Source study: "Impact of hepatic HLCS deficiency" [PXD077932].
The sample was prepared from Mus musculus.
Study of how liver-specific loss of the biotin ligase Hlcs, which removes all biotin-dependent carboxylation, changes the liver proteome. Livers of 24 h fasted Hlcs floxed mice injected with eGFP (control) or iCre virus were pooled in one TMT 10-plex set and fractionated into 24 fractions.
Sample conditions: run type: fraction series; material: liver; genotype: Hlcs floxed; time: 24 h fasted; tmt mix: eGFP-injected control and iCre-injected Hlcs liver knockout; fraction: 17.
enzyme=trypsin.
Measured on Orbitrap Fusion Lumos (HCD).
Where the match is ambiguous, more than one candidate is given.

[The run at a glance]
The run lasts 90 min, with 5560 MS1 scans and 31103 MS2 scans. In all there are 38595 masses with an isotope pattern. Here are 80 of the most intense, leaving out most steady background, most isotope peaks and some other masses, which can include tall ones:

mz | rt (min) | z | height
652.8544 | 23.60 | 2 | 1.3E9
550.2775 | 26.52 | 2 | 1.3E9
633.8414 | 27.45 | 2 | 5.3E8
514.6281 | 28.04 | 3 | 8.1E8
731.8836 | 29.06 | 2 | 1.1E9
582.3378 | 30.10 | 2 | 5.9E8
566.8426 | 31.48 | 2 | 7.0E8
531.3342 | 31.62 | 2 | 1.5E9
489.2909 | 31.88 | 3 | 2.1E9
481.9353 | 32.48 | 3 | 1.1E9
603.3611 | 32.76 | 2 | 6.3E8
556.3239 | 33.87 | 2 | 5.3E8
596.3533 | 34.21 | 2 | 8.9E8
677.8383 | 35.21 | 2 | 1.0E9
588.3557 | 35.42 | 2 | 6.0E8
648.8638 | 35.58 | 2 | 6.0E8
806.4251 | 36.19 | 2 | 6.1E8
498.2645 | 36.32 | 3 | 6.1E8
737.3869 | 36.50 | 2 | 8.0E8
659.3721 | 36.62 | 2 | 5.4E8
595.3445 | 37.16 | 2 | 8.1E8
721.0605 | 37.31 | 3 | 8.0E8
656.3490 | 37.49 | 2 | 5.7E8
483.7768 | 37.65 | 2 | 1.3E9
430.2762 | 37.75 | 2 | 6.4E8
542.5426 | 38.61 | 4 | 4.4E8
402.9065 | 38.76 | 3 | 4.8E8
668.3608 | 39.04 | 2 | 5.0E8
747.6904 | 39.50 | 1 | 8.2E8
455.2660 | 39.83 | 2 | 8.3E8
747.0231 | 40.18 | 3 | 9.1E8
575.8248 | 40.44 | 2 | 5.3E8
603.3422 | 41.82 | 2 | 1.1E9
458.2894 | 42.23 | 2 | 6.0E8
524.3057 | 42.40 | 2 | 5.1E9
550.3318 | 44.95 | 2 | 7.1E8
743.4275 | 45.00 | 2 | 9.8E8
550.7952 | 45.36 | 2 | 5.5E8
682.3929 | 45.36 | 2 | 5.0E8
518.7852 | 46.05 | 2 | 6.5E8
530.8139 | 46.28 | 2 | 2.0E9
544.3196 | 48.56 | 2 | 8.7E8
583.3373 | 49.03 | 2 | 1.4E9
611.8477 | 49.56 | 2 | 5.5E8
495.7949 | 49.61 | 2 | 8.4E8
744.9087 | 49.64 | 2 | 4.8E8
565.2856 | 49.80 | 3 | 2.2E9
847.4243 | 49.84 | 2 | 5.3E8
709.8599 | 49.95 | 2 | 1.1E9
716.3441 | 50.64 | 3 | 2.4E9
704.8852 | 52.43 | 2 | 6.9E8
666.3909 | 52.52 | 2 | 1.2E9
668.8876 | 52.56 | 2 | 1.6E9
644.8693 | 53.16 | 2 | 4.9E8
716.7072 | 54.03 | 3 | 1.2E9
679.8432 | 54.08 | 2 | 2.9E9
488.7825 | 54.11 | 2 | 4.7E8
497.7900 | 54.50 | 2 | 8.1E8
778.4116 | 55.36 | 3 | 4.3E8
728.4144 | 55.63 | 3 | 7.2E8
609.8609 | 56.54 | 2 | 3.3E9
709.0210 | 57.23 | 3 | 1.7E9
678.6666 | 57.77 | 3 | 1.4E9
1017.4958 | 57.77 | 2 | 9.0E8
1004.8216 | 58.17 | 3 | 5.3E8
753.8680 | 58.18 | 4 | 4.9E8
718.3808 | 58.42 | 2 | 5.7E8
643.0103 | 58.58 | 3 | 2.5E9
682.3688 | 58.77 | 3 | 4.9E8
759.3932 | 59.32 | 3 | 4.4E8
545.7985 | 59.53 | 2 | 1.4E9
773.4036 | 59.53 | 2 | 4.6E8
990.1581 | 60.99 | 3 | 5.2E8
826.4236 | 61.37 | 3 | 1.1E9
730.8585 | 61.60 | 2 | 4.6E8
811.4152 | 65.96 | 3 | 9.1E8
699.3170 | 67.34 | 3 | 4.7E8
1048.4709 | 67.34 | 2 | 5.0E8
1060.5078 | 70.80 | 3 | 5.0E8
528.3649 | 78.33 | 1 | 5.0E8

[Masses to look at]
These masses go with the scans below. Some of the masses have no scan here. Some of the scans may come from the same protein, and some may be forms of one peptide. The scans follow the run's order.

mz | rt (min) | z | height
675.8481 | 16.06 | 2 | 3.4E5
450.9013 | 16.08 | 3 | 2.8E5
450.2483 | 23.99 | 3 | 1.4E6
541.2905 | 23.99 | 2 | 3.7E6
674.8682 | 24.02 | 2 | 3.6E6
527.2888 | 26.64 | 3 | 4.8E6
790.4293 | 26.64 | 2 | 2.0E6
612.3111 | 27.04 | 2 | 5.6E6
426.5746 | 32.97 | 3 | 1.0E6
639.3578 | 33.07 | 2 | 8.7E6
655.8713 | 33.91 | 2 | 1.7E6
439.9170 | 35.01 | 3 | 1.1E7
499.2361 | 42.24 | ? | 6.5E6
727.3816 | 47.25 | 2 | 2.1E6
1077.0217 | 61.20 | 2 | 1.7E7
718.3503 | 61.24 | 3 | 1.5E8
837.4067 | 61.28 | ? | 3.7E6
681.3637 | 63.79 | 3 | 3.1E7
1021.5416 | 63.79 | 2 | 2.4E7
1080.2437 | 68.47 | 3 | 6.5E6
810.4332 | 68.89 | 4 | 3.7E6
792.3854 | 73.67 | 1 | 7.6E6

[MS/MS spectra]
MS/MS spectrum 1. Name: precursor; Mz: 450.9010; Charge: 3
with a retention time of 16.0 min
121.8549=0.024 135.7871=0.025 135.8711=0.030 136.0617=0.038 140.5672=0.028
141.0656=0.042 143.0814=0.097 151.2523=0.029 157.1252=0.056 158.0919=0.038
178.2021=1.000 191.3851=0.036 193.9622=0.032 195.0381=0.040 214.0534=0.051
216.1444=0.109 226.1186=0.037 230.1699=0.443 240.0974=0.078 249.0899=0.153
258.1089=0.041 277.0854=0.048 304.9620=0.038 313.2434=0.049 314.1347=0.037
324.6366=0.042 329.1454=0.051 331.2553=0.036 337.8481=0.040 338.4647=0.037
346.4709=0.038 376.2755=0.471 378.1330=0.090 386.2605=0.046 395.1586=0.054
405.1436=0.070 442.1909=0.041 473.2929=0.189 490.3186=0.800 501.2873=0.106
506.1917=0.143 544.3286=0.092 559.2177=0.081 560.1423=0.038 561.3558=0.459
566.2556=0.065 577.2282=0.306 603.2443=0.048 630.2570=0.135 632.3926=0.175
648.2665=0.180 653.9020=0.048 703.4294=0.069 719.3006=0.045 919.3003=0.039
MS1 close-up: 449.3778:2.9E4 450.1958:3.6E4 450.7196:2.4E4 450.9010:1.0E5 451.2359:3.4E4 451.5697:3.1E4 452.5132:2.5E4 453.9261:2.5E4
Call: TM(ox)EQAAAAANK(tmt), near certain
From: U2 small nuclear ribonucleoprotein B'' (Snrpb2, Q9CQI7)
Interpreted peaks: 143.0814 is int. AA; 230.1699 is whole tag; 240.0974 is int. EQ-H2O; 249.0899 is b2; 258.1089 is int. EQ; 277.0854 is int. M(ox)E; 314.1347 is b3-CH4SO; 329.1454 is int. EQA; 376.2755 is y1; 378.1330 is b3; 405.1436 is int. M(ox)EQ; 442.1909 is b4-CH4SO; 473.2929 is y2-NH3; 490.3186 is y2; 506.1917 is b4; 544.3286 is y3-NH3; 559.2177 is b5-H2O; 561.3558 is y3; 577.2282 is b5; 630.2570 is b6-H2O; 632.3926 is y4; 648.2665 is b6; 703.4294 is y5; 719.3006 is b7

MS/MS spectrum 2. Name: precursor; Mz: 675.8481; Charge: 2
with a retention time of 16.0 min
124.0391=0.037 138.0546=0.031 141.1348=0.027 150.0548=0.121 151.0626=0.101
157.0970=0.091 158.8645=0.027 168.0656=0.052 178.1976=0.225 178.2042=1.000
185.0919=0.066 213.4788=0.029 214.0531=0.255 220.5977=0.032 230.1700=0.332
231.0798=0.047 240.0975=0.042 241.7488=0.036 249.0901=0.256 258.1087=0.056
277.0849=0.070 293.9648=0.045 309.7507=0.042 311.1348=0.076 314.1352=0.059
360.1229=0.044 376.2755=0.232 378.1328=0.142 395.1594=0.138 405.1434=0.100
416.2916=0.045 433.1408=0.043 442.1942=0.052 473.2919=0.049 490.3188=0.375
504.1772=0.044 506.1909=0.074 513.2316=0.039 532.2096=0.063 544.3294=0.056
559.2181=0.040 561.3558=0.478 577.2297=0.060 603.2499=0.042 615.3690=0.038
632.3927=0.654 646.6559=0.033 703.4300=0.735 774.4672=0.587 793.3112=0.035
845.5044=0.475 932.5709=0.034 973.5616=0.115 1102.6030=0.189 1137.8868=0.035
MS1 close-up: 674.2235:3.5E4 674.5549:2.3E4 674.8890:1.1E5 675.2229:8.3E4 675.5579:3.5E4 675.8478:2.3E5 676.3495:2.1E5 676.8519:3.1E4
Same neutral mass as scan 1, at another charge and at about the same time. The peaks in common include that scan's b3, b4, b5, y1, y2, y3, y4 and y5.
Call: TM(ox)EQAAAAANK(tmt), near certain
From: U2 small nuclear ribonucleoprotein B'' (Snrpb2, Q9CQI7)
Interpreted peaks: 185.0919 is b2-CH4SO; 230.1700 is whole tag; 231.0798 is b2-H2O; 240.0975 is int. EQ-H2O; 249.0901 is b2; 258.1087 is int. EQ; 277.0849 is int. M(ox)E; 314.1352 is b3-CH4SO; 360.1229 is b3-H2O; 376.2755 is y1; 378.1328 is b3; 405.1434 is int. M(ox)EQ; 442.1942 is b4-CH4SO; 473.2919 is y2-NH3; 490.3188 is y2; 506.1909 is b4; 513.2316 is b5-CH4SO; 544.3294 is y3-NH3; 559.2181 is b5-H2O; 561.3558 is y3; 577.2297 is b5; 615.3690 is y4-NH3; 632.3927 is y4; 703.4300 is y5; 774.4672 is y6; 845.5044 is y7; 973.5616 is y8; 1102.6030 is y9

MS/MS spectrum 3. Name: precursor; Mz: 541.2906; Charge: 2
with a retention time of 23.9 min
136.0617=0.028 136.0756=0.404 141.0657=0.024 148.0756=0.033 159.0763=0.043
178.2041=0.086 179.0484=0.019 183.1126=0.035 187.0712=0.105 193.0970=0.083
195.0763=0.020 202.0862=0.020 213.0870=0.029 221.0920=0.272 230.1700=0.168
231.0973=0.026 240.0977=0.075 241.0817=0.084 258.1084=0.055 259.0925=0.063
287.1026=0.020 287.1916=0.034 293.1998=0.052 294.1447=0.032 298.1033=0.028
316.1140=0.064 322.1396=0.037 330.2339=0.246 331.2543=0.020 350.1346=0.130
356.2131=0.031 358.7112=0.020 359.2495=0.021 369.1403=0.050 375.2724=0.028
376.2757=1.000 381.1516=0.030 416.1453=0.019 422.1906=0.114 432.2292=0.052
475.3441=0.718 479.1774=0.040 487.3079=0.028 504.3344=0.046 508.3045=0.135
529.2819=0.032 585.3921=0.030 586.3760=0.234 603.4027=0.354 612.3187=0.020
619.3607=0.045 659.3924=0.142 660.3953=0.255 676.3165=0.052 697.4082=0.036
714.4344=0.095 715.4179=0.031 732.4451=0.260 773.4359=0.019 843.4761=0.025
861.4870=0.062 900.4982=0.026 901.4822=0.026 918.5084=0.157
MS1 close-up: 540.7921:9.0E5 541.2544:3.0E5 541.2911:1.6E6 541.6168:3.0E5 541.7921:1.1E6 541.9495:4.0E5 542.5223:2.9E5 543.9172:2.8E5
Call: YGEEQVK(tmt), near certain
From: Interferon-induced very large GTPase 1 (Gvin1, Q80SU7) (or a close relative)
Interpreted peaks: 136.0756 is imm Y; 159.0763 is int. GE-CO; 187.0712 is int. GE; 193.0970 is a2; 221.0920 is b2; 230.1700 is whole tag; 231.0973 is int. EE-CO; 240.0977 is int. EQ-H2O; 241.0817 is int. EE-H2O; 258.1084 is int. EQ; 259.0925 is int. EE; 298.1033 is int. GEE-H2O; 316.1140 is int. GEE; 322.1396 is a3; 350.1346 is b3; 359.2495 is y1-NH3; 376.2757 is y1; 475.3441 is y2; 479.1774 is b4; 585.3921 is y3-H2O; 586.3760 is y3-NH3; 603.4027 is y3; 714.4344 is y4-H2O; 715.4179 is y4-NH3; 732.4451 is y4; 843.4761 is y5-H2O; 861.4870 is y5; 900.4982 is y6-H2O; 901.4822 is y6-NH3; 918.5084 is y6

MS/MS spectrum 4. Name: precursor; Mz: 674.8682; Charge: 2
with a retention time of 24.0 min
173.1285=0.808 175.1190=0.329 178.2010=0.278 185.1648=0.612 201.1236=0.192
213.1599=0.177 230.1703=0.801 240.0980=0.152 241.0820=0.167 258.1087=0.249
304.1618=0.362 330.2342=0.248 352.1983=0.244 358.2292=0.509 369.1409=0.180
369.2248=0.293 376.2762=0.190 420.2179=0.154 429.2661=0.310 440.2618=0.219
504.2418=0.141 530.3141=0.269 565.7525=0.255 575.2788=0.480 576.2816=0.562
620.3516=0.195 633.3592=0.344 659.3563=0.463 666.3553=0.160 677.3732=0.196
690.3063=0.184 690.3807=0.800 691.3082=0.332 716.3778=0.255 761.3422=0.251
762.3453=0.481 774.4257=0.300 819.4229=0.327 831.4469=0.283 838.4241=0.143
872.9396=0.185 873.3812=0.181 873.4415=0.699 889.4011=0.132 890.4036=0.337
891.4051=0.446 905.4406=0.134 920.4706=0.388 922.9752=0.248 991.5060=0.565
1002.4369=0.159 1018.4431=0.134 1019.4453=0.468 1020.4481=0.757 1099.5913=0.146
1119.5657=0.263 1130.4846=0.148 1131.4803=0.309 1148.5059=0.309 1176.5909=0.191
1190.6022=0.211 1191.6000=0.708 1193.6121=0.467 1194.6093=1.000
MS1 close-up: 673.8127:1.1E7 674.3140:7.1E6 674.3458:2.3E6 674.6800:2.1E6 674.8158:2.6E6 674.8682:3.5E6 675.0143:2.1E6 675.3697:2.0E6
Call: (tmt)-QATEGPC(cam)K(tmt), near certain
From: Acyl-CoA-binding domain-containing protein 5 (Acbd5, Q5XG73)
Interpreted peaks: 230.1703 is whole tag; 330.2342 is a1; 358.2292 is b1; 376.2762 is y1; 429.2661 is b2; 530.3141 is b3; 633.3592 is y3; 659.3563 is b4; 666.3553 is precursor-NH3 2+; 690.3807 is y4; 716.3778 is b5; 819.4229 is y5; 920.4706 is y6; 991.5060 is y7

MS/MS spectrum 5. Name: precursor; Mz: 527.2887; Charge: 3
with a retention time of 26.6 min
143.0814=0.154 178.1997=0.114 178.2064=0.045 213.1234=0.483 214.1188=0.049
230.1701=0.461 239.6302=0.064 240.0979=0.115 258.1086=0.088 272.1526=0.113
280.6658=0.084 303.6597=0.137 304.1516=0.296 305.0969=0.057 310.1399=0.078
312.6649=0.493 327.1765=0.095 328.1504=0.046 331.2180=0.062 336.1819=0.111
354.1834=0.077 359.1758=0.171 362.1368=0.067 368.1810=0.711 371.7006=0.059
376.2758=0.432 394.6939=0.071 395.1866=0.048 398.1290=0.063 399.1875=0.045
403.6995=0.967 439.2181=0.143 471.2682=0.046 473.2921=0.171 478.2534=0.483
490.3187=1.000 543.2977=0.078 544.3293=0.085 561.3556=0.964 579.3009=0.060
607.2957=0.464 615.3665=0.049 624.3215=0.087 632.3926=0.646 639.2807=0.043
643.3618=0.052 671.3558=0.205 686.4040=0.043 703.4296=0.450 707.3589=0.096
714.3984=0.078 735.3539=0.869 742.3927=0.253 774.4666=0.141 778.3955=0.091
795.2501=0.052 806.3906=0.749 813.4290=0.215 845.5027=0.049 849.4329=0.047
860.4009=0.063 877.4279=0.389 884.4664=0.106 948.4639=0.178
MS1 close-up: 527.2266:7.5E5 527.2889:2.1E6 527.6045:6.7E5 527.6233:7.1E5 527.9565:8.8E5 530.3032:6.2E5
Against scan 2, this peptide measures about 229.16 Da heavier. Recurring here: that scan's y1, y2, y3, y4, y5, y6 and y7. Moved by the same mass: scan 2's b2 to 478.2534, b3 to 607.2957, b4 to 735.3539, b5 to 806.3906.
Call: (tmt)-TM(ox)EQAAAAANK(tmt), near certain
From: U2 small nuclear ribonucleoprotein B'' (Snrpb2, Q9CQI7)
Interpreted peaks: 143.0814 is int. AA; 214.1188 is int. AAA; 230.1701 is whole tag; 240.0979 is int. EQ-H2O; 258.1086 is int. EQ; 331.2180 is b1; 376.2758 is y1; 473.2921 is y2-NH3; 478.2534 is b2; 490.3187 is y2; 543.2977 is y9-NH3 2+; 544.3293 is y3-NH3; 561.3556 is y3; 579.3009 is a3; 607.2957 is b3; 615.3665 is y4-NH3; 632.3926 is y4; 671.3558 is b4-CH4SO; 686.4040 is y5-NH3; 703.4296 is y5; 707.3589 is a4; 735.3539 is b4; 742.3927 is b5-CH4SO; 774.4666 is y6; 778.3955 is a5; 806.3906 is b5; 813.4290 is b6-CH4SO; 845.5027 is y7; 849.4329 is a6; 860.4009 is b6-NH3; 877.4279 is b6; 884.4664 is b7-CH4SO; 948.4639 is b7

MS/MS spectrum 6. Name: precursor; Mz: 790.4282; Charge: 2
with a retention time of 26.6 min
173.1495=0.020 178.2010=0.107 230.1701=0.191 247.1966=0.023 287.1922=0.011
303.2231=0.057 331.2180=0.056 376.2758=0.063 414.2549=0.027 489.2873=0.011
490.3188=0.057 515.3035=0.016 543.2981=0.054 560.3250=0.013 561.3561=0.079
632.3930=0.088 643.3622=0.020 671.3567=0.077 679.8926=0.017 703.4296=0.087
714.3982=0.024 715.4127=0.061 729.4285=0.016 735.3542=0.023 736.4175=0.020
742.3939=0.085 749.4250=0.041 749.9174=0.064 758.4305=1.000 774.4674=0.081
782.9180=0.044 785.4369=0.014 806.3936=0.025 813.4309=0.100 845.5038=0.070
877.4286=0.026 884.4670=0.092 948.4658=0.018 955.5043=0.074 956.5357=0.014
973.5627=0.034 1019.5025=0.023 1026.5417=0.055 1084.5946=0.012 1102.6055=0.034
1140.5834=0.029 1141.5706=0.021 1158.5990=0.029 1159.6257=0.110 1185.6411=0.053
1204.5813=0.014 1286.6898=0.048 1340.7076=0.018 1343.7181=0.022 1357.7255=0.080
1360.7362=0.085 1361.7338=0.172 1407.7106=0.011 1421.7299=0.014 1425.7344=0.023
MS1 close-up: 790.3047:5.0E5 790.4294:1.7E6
The same neutral mass as scan 5, at another charge and at about the same time. Shared peaks include that scan's b7, y1, y2, y3, y4, y5, y6 and y7.
Call: (tmt)-TM(ox)EQAAAAANK(tmt), near certain
From: U2 small nuclear ribonucleoprotein B'' (Snrpb2, Q9CQI7)
Interpreted peaks: 230.1701 is whole tag; 303.2231 is a1; 331.2180 is b1; 376.2758 is y1; 414.2549 is b2-CH4SO; 490.3188 is y2; 543.2981 is y9-NH3 2+; 561.3561 is y3; 632.3930 is y4; 671.3567 is b4-CH4SO; 703.4296 is y5; 735.3542 is b4; 742.3939 is b5-CH4SO; 758.4305 is precursor-CH4SO 2+; 774.4674 is y6; 806.3936 is b5; 813.4309 is b6-CH4SO; 845.5038 is y7; 877.4286 is b6; 884.4670 is b7-CH4SO; 948.4658 is b7; 955.5043 is b8-CH4SO; 956.5357 is y8-NH3; 973.5627 is y8; 1019.5025 is b8; 1026.5417 is b9-CH4SO; 1084.5946 is y9-H2O; 1102.6055 is y9; 1140.5834 is b10-CH4SO; 1185.6411 is y10-CH4SO; 1204.5813 is b10

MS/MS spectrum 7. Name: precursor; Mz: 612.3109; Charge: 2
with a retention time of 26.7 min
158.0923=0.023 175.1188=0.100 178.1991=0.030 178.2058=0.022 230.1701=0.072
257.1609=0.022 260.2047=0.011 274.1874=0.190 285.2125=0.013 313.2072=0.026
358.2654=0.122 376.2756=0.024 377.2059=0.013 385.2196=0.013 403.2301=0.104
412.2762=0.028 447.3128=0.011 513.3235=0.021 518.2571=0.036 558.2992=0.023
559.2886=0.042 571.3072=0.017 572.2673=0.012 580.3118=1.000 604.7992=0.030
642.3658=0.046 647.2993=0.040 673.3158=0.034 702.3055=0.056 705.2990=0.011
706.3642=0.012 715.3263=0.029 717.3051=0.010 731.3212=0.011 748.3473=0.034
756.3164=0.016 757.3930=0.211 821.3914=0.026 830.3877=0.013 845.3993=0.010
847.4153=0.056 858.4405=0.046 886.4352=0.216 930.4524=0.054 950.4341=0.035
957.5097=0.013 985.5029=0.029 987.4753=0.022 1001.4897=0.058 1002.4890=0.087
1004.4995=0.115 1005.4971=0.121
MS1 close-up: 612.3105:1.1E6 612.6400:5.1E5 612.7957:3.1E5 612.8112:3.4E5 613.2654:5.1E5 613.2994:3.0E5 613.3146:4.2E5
Call: (tmt)-M(ox)VTEDEVR, near certain
From: Large ribosomal subunit protein mL39 (Mrpl39, Q9JKF7)
Interpreted peaks: 158.0923 is y1-NH3; 175.1188 is y1; 230.1701 is whole tag; 257.1609 is y2-NH3; 274.1874 is y2; 377.2059 is b1; 385.2196 is y3-H2O; 403.2301 is y3; 412.2762 is b2-CH4SO; 513.3235 is b3-CH4SO; 518.2571 is y4; 580.3118 is precursor-CH4SO 2+; 642.3658 is b4-CH4SO; 647.2993 is y5; 706.3642 is b4; 731.3212 is y6-NH3; 748.3473 is y6; 757.3930 is b5-CH4SO; 821.3914 is b5; 830.3877 is y7-NH3; 847.4153 is y7; 886.4352 is b6-CH4SO; 950.4341 is b6; 985.5029 is b7-CH4SO

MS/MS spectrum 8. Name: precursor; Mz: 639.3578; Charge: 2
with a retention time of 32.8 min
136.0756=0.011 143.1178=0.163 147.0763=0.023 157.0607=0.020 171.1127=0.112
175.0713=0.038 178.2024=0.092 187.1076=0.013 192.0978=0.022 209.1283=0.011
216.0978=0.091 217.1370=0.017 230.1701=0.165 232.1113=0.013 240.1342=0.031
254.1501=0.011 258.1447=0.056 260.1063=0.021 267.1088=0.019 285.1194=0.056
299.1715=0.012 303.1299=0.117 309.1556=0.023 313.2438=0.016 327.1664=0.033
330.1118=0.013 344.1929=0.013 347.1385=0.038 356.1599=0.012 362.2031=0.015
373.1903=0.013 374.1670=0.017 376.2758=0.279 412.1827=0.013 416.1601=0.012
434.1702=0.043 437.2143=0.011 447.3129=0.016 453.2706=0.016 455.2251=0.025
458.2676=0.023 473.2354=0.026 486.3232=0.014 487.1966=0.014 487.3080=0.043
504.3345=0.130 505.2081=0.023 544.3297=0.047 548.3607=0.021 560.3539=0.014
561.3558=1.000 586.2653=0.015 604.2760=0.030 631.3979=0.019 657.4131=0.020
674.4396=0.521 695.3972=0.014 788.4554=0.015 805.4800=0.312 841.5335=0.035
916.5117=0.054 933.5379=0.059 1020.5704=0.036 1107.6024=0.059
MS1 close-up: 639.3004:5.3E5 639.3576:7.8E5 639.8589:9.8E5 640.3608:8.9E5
Call: AVSSQMIGQK(tmt), near certain
From: Succinate--CoA ligase [ADP-forming] subunit beta, mitochondrial (Sucla2, Q9Z2I9)
Interpreted peaks: 143.1178 is a2; 147.0763 is int. SS-CO; 157.0607 is int. SS-H2O; 171.1127 is b2; 175.0713 is int. SS; 187.1076 is int. VS; 216.0978 is int. SQ; 230.1701 is whole tag; 232.1113 is int. QM-CO; 240.1342 is b3-H2O; 258.1447 is b3; 260.1063 is int. QM; 285.1194 is int. SSQ-H2O; 299.1715 is int. IGQ; 303.1299 is int. SSQ; 327.1664 is b4-H2O; 347.1385 is int. SQM; 373.1903 is int. QMI; 376.2758 is y1; 434.1702 is int. SSQM; 455.2251 is b5-H2O; 473.2354 is b5; 486.3232 is y2-H2O; 487.3080 is y2-NH3; 504.3345 is y2; 544.3297 is y3-NH3; 561.3558 is y3; 586.2653 is b6-H2O; 604.2760 is b6; 657.4131 is y4-NH3; 674.4396 is y4; 788.4554 is y5-NH3; 805.4800 is y5; 916.5117 is y6-NH3; 933.5379 is y6; 1020.5704 is y7; 1107.6024 is y8

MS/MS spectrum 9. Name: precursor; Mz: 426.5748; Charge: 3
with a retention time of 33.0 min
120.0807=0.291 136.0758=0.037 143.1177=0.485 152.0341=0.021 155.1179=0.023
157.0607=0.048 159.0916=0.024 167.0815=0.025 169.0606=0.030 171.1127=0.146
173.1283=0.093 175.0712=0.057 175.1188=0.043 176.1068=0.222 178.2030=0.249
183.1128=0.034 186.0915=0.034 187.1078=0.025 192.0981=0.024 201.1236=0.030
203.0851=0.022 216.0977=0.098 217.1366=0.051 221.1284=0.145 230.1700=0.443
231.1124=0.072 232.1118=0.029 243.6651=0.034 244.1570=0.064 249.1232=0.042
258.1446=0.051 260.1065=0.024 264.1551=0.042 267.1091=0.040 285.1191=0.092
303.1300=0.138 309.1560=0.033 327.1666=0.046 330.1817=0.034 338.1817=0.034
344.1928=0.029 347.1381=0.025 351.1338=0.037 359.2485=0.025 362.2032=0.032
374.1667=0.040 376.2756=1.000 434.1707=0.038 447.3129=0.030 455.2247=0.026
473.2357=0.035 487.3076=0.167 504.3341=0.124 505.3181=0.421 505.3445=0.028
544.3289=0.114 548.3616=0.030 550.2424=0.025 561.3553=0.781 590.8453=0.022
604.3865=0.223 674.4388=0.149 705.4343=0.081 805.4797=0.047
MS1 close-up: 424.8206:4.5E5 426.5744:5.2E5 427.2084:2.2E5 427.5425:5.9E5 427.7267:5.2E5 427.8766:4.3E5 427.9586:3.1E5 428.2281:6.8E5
The same neutral mass as scan 8, at another charge and at about the same time. Recurring here: scan 8's b2, b3, b5, y1, y2, y3, y4 and y5.
Call: AVSSQMIGQK(tmt), near certain
From: Succinate--CoA ligase [ADP-forming] subunit beta, mitochondrial (Sucla2, Q9Z2I9)
Interpreted peaks: 143.1177 is a2; 157.0607 is int. SS-H2O; 171.1127 is b2; 175.0712 is int. SS; 187.1078 is int. VS; 216.0977 is int. SQ; 230.1700 is whole tag; 232.1118 is int. QM-CO; 244.1570 is y2-NH3 2+; 258.1446 is b3; 260.1065 is int. QM; 285.1191 is int. SSQ-H2O; 303.1300 is int. SSQ; 327.1666 is b4-H2O; 347.1381 is int. SQM; 359.2485 is y1-NH3; 376.2756 is y1; 434.1707 is int. SSQM; 455.2247 is b5-H2O; 473.2357 is b5; 487.3076 is y2-NH3; 504.3341 is y2; 544.3289 is y3-NH3; 561.3553 is y3; 674.4388 is y4; 805.4797 is y5

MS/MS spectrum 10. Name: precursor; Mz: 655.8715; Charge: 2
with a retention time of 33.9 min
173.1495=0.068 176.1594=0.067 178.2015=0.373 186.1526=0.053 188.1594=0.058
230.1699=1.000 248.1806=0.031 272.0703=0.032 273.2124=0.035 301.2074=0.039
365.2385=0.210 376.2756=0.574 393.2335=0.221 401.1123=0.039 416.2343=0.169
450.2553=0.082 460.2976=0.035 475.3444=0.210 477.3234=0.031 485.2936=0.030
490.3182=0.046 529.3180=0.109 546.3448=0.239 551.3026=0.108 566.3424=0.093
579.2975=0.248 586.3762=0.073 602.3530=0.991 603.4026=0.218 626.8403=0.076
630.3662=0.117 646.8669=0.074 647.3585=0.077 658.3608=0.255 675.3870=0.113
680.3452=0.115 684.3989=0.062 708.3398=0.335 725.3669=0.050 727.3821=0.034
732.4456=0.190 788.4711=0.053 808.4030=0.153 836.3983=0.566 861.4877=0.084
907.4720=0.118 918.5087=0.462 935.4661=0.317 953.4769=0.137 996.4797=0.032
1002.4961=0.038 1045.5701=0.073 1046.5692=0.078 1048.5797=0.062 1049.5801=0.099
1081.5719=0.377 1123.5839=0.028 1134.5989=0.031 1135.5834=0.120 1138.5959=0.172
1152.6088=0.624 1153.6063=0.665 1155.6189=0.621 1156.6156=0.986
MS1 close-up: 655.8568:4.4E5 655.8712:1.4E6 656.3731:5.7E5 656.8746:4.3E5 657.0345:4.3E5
Relative to scan 3, the neutral mass is about 229.16 Da heavier. Recurring here: that scan's y1, y2, y3, y4, y5 and y6. Shifted by that mass: scan 3's b2 to 450.2553, b3 to 579.2975, b4 to 708.3398.
Call: (tmt)-YGEEQVK(tmt), near certain
From: Interferon-induced very large GTPase 1 (Gvin1, Q80SU7) (or a close relative)
Interpreted peaks: 230.1699 is whole tag; 365.2385 is a1; 376.2756 is y1; 393.2335 is b1; 450.2553 is b2; 475.3444 is y2; 551.3026 is a3; 579.2975 is b3; 586.3762 is y3-NH3; 603.4026 is y3; 646.8669 is precursor-H2O 2+; 647.3585 is precursor-NH3 2+; 680.3452 is a4; 708.3398 is b4; 732.4456 is y4; 808.4030 is a5; 836.3983 is b5; 861.4877 is y5; 907.4720 is a6; 918.5087 is y6; 935.4661 is b6

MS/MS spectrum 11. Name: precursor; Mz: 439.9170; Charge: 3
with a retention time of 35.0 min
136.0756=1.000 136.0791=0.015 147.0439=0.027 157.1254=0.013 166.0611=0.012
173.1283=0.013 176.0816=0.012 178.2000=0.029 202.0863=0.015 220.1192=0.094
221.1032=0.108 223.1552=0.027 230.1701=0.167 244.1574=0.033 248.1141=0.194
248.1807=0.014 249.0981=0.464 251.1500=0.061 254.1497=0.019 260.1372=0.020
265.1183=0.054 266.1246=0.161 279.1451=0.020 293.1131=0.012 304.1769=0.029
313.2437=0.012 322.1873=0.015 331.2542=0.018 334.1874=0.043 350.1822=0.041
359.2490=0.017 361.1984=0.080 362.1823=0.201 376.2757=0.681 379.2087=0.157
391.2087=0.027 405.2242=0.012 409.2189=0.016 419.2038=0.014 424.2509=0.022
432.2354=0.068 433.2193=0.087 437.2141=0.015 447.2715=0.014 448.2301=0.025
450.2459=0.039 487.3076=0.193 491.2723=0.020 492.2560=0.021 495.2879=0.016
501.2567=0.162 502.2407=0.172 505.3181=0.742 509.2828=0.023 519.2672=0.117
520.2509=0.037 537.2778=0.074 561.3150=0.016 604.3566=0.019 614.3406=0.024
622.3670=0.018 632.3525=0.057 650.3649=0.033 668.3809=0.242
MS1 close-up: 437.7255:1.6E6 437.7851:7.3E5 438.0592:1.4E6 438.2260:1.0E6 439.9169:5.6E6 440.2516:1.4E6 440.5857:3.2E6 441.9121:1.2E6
Call: QHLASIYEK(tmt), near certain
From: COP9 signalosome complex subunit 4 (Cops4, O88544)
Interpreted peaks: 136.0756 is imm Y; 223.1552 is int. HL-CO; 230.1701 is whole tag; 244.1574 is y2-H2O 2+; 248.1141 is b2-H2O; 249.0981 is b2-NH3; 251.1500 is int. HL; 260.1372 is b5-H2O 2+; 265.1183 is int. YE-CO; 266.1246 is b2; 293.1131 is int. YE; 322.1873 is int. HLA; 359.2490 is y1-NH3; 361.1984 is b3-H2O; 362.1823 is b3-NH3; 376.2757 is y1; 379.2087 is b3; 409.2189 is int. HLAS; 432.2354 is b4-H2O; 433.2193 is b4-NH3; 450.2459 is b4; 487.3076 is y2-H2O; 505.3181 is y2; 509.2828 is a5; 519.2672 is b5-H2O; 520.2509 is b5-NH3; 537.2778 is b5; 622.3670 is a6; 632.3525 is b6-H2O; 650.3649 is b6; 668.3809 is y3

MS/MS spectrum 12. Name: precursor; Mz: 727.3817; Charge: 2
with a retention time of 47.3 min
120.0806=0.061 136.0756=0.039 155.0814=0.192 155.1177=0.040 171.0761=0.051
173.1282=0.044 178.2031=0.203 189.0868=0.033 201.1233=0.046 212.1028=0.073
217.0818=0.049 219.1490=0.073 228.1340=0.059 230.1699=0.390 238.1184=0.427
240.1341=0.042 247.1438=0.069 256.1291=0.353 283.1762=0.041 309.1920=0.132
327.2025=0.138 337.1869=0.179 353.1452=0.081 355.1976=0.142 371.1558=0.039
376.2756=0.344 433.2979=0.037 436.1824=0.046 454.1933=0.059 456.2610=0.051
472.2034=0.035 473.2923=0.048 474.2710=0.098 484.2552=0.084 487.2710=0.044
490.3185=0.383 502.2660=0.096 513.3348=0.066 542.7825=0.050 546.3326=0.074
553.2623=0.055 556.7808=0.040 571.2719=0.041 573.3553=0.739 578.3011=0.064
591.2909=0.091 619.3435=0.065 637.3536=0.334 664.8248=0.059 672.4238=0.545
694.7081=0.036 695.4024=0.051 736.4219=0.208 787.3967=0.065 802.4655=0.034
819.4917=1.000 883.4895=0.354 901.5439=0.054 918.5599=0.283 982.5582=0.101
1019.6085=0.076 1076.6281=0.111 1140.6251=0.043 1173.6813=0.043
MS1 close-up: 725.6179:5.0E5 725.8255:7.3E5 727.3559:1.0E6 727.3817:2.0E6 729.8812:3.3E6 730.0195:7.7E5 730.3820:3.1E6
Call: TDPGTVFVM(ox)NK(tmt), near certain
From: Large ribosomal subunit protein mL39 (Mrpl39, Q9JKF7)
Interpreted peaks: 120.0806 is imm F; 189.0868 is a2; 217.0818 is b2; 230.1699 is whole tag; 238.1184 is int. PGT-H2O; 256.1291 is int. PGT; 353.1452 is b4-H2O; 355.1976 is int. PGTV; 371.1558 is b4; 376.2756 is y1; 454.1933 is b5-H2O; 472.2034 is b5; 473.2923 is y2-NH3; 490.3185 is y2; 502.2660 is int. PGTVF; 553.2623 is b6-H2O; 571.2719 is b6; 573.3553 is y3-CH4SO; 619.3435 is y9 2+; 637.3536 is y3; 672.4238 is y4-CH4SO; 736.4219 is y4; 819.4917 is y5-CH4SO; 883.4895 is y5; 918.5599 is y6-CH4SO; 982.5582 is y6; 1019.6085 is y7-CH4SO; 1076.6281 is y8-CH4SO; 1140.6251 is y8; 1173.6813 is y9-CH4SO

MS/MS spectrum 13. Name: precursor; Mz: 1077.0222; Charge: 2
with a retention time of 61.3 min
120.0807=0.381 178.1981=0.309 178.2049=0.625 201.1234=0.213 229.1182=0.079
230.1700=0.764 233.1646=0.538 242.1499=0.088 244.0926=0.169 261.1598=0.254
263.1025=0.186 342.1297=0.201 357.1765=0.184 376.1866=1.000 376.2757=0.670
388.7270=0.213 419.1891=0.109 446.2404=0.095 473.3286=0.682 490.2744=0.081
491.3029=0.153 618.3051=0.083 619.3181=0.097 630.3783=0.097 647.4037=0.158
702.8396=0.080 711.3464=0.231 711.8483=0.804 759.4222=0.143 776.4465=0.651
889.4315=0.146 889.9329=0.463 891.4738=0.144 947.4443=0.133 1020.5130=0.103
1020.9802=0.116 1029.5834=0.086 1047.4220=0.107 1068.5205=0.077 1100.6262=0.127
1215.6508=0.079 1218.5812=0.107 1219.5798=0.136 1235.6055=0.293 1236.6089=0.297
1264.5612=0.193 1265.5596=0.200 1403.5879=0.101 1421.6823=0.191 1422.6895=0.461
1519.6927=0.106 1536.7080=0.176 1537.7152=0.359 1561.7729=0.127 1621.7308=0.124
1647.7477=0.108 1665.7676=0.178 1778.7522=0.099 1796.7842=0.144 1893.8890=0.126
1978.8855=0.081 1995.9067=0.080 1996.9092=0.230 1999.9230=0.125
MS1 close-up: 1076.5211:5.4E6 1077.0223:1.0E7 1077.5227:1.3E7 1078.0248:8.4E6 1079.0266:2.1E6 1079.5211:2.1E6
Call: IFDLQDWSQEDERDK(tmt), near certain
From: Succinate--CoA ligase [ADP-forming] subunit beta, mitochondrial (Sucla2, Q9Z2I9)
Interpreted peaks: 120.0807 is imm F; 230.1700 is whole tag; 233.1646 is a2; 261.1598 is b2; 357.1765 is int. DLQ; 376.1866 is b3; 376.2757 is y1; 491.3029 is y2; 618.3051 is y8 2+; 630.3783 is y3-NH3; 647.4037 is y3; 702.8396 is y9-NH3 2+; 711.3464 is y9 2+; 759.4222 is y4-NH3; 776.4465 is y4; 889.4315 is y12 2+; 891.4738 is y5; 1020.5130 is y6; 1218.5812 is y8-NH3; 1219.5798 is y8-NH3 iso1; 1235.6055 is y8; 1236.6089 is y8 iso1; 1421.6823 is y9; 1519.6927 is y10-NH3; 1536.7080 is y10; 1647.7477 is y11-NH3

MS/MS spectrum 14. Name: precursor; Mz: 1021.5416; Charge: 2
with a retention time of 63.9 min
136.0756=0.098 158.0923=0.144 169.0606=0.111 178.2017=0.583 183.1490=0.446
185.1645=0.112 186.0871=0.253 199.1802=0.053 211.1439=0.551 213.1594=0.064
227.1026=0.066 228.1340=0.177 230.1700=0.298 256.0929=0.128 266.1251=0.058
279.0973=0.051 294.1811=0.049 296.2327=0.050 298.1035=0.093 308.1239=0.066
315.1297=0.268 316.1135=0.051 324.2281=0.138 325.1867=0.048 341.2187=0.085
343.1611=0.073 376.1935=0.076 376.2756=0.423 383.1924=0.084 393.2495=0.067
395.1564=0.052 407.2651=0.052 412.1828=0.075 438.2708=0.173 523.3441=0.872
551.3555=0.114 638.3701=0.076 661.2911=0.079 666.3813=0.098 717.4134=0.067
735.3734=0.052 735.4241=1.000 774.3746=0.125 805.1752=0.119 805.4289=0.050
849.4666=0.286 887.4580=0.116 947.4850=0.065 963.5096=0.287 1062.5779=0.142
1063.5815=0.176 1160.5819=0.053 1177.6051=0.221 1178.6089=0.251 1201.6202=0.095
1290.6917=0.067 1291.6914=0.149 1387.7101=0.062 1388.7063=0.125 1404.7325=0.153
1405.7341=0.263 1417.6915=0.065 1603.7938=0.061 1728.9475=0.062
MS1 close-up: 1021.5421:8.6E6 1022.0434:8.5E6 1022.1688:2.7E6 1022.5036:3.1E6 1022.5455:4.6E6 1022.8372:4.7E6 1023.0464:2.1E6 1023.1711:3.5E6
Call: NAEPLINLDVNNPDFK(tmt), near certain
From: RNA transcription, translation and transport factor protein (RTRAF, Q9CQE8)
Interpreted peaks: 158.0923 is a2; 169.0606 is b2-NH3; 183.1490 is int. PL-CO; 186.0871 is b2; 211.1439 is int. PL; 227.1026 is int. EP; 228.1340 is int. IN; 230.1700 is whole tag; 298.1035 is b3-NH3; 315.1297 is b3; 324.2281 is int. PLI; 341.2187 is int. LIN; 343.1611 is int. NLD; 376.2756 is y1; 395.1564 is b4-NH3; 412.1828 is b4; 438.2708 is int. PLIN; 523.3441 is y2; 551.3555 is int. PLINL; 638.3701 is y3; 666.3813 is int. PLINLD; 717.4134 is y4-H2O; 735.3734 is b7-NH3; 735.4241 is y4; 849.4666 is y5; 963.5096 is y6; 1062.5779 is y7; 1063.5815 is y7 iso1; 1160.5819 is y8-NH3; 1177.6051 is y8; 1178.6089 is y8 iso1; 1290.6917 is y9

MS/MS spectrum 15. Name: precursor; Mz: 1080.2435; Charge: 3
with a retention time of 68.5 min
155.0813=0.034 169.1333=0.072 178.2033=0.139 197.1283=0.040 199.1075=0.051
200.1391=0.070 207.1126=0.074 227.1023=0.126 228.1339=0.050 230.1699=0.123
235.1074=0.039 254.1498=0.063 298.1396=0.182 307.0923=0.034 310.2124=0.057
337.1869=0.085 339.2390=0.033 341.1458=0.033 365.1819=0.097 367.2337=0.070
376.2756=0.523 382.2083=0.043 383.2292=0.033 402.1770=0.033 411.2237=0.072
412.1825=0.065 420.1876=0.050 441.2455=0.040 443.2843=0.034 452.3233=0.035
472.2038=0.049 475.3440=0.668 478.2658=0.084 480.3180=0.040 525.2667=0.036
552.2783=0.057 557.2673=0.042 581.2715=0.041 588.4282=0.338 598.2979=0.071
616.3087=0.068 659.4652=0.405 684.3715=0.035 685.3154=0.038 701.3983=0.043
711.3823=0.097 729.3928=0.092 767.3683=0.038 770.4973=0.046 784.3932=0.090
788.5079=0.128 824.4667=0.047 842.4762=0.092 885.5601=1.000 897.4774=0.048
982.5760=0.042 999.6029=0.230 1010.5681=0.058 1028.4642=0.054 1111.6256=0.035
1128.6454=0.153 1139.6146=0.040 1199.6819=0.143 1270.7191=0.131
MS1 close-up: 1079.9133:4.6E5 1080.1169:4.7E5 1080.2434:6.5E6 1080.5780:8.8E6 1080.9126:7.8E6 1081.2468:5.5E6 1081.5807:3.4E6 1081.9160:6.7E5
Call: SFQGPVLIGSAQGGVNIEDVAAENPEAIVK(tmt), near certain
From: Succinate--CoA ligase [ADP-forming] subunit beta, mitochondrial (Sucla2, Q9Z2I9)
Interpreted peaks: 155.0813 is int. GP; 169.1333 is int. PV-CO; 197.1283 is int. PV; 199.1075 is int. PE-CO; 200.1391 is int. NI-CO; 207.1126 is a2; 227.1023 is int. PE; 228.1339 is int. NI; 230.1699 is whole tag; 235.1074 is b2; 254.1498 is int. GPV; 298.1396 is int. PEA; 310.2124 is int. PVL; 341.1458 is int. ENP; 367.2337 is int. GPVL; 376.2756 is y1; 382.2083 is int. QGPV; 402.1770 is b4-H2O; 411.2237 is int. PEAI; 412.1825 is int. AENP; 420.1876 is b4; 443.2843 is y6 2+; 472.2038 is int. NIED; 475.3440 is y2; 480.3180 is int. PVLIG; 588.4282 is y3; 598.2979 is b6-H2O; 616.3087 is b6; 659.4652 is y4; 701.3983 is a7; 711.3823 is b7-H2O; 729.3928 is b7; 770.4973 is y5-H2O; 788.5079 is y5; 824.4667 is b8-H2O; 842.4762 is b8; 885.5601 is y6; 982.5760 is y7-NH3; 999.6029 is y7; 1111.6256 is y8-NH3; 1128.6454 is y8; 1199.6819 is y9; 1270.7191 is y10

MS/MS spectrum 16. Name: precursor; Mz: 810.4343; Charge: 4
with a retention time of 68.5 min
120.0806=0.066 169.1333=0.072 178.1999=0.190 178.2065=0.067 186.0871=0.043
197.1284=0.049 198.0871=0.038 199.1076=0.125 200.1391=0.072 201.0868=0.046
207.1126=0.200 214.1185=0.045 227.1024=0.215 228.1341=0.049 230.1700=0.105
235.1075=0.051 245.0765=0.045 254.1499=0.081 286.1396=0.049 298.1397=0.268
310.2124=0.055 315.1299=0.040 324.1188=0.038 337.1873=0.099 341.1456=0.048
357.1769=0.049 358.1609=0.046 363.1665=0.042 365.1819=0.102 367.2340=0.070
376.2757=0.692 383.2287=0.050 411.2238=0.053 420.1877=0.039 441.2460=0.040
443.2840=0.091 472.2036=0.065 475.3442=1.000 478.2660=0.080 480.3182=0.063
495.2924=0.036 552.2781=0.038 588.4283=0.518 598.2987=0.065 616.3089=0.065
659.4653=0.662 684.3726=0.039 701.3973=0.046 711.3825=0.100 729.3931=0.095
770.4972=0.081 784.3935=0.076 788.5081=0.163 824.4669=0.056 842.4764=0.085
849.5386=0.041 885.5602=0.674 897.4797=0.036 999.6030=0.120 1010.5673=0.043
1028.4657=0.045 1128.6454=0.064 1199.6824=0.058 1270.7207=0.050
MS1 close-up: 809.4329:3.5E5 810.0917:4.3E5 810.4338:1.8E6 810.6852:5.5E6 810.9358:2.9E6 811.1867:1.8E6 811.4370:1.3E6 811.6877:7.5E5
The same neutral mass as scan 15, at another charge and at about the same time. The peaks in common include that scan's y4, y5, y6, y6 2+, y7, y8, y9 and y10.
Call: SFQGPVLIGSAQGGVNIEDVAAENPEAIVK(tmt), near certain
From: Succinate--CoA ligase [ADP-forming] subunit beta, mitochondrial (Sucla2, Q9Z2I9)
Interpreted peaks: 120.0806 is imm F; 169.1333 is int. PV-CO; 186.0871 is int. QG; 197.1284 is int. PV; 199.1076 is int. PE-CO; 200.1391 is int. NI-CO; 201.0868 is int. AE; 207.1126 is a2; 214.1185 is int. VN; 227.1024 is int. PE; 228.1341 is int. NI; 230.1700 is whole tag; 235.1075 is b2; 245.0765 is int. ED; 254.1499 is int. GPV; 286.1396 is int. DVA; 298.1397 is int. PEA; 310.2124 is int. PVL; 315.1299 is int. AEN; 341.1456 is int. ENP; 357.1769 is int. NIE; 358.1609 is int. IED; 363.1665 is b3; 367.2340 is int. GPVL; 376.2757 is y1; 411.2238 is int. PEAI; 420.1877 is b4; 443.2840 is y6 2+; 472.2036 is int. NIED; 475.3442 is y2; 480.3182 is int. PVLIG; 588.4283 is y3; 598.2987 is b6-H2O; 616.3089 is b6; 659.4653 is y4; 701.3973 is a7; 711.3825 is b7-H2O; 729.3931 is b7; 770.4972 is y5-H2O; 788.5081 is y5; 824.4669 is b8-H2O; 842.4764 is b8; 885.5602 is y6; 999.6030 is y7; 1128.6454 is y8; 1199.6824 is y9; 1270.7207 is y10

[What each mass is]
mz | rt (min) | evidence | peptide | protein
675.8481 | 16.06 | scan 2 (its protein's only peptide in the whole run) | TM(ox)EQAAAAANK(tmt) | Snrpb2 (rests on one peptide)
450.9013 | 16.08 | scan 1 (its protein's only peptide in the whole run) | TM(ox)EQAAAAANK(tmt) | Snrpb2 (rests on one peptide)
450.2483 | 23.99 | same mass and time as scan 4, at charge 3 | (tmt)-QATEGPC(cam)K(tmt) | Acbd5
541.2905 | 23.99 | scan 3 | YGEEQVK(tmt) | Gvin1 (or a close relative)
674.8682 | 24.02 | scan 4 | (tmt)-QATEGPC(cam)K(tmt) | Acbd5
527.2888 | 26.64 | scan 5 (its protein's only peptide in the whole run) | (tmt)-TM(ox)EQAAAAANK(tmt) | Snrpb2 (rests on one peptide)
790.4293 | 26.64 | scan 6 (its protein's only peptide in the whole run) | (tmt)-TM(ox)EQAAAAANK(tmt) | Snrpb2 (rests on one peptide)
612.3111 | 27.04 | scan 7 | (tmt)-M(ox)VTEDEVR | Mrpl39
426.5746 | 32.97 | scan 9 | AVSSQMIGQK(tmt) | Sucla2
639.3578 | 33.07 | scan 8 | AVSSQMIGQK(tmt) | Sucla2
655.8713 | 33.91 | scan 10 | (tmt)-YGEEQVK(tmt) | Gvin1 (or a close relative)
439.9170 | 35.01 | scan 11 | QHLASIYEK(tmt) | Cops4
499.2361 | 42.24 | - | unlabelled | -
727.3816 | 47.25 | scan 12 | TDPGTVFVM(ox)NK(tmt) | Mrpl39
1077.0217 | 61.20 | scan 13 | IFDLQDWSQEDERDK(tmt) | Sucla2
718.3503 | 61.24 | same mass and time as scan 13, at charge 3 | IFDLQDWSQEDERDK(tmt) | Sucla2
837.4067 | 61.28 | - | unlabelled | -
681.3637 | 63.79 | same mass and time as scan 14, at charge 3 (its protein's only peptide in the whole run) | NAEPLINLDVNNPDFK(tmt) | RTRAF (rests on one peptide)
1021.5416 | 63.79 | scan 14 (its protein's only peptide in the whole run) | NAEPLINLDVNNPDFK(tmt) | RTRAF (rests on one peptide)
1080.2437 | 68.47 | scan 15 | SFQGPVLIGSAQGGVNIEDVAAENPEAIVK(tmt) | Sucla2
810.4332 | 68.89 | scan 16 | SFQGPVLIGSAQGGVNIEDVAAENPEAIVK(tmt) | Sucla2
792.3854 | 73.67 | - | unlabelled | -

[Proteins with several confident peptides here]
- Scans 7 and 12: 2 peptides of Large ribosomal subunit protein mL39 (Mrpl39, Q9JKF7). These scans cover residues 70-80 and 320-327 of its 336 residues.
- Scans 8, 9, 13, 15 and 16: 3 peptides of Succinate--CoA ligase [ADP-forming] subunit beta, mitochondrial (Sucla2, Q9Z2I9). These scans cover residues 130-139, 176-205 and 288-302 of its 463 residues.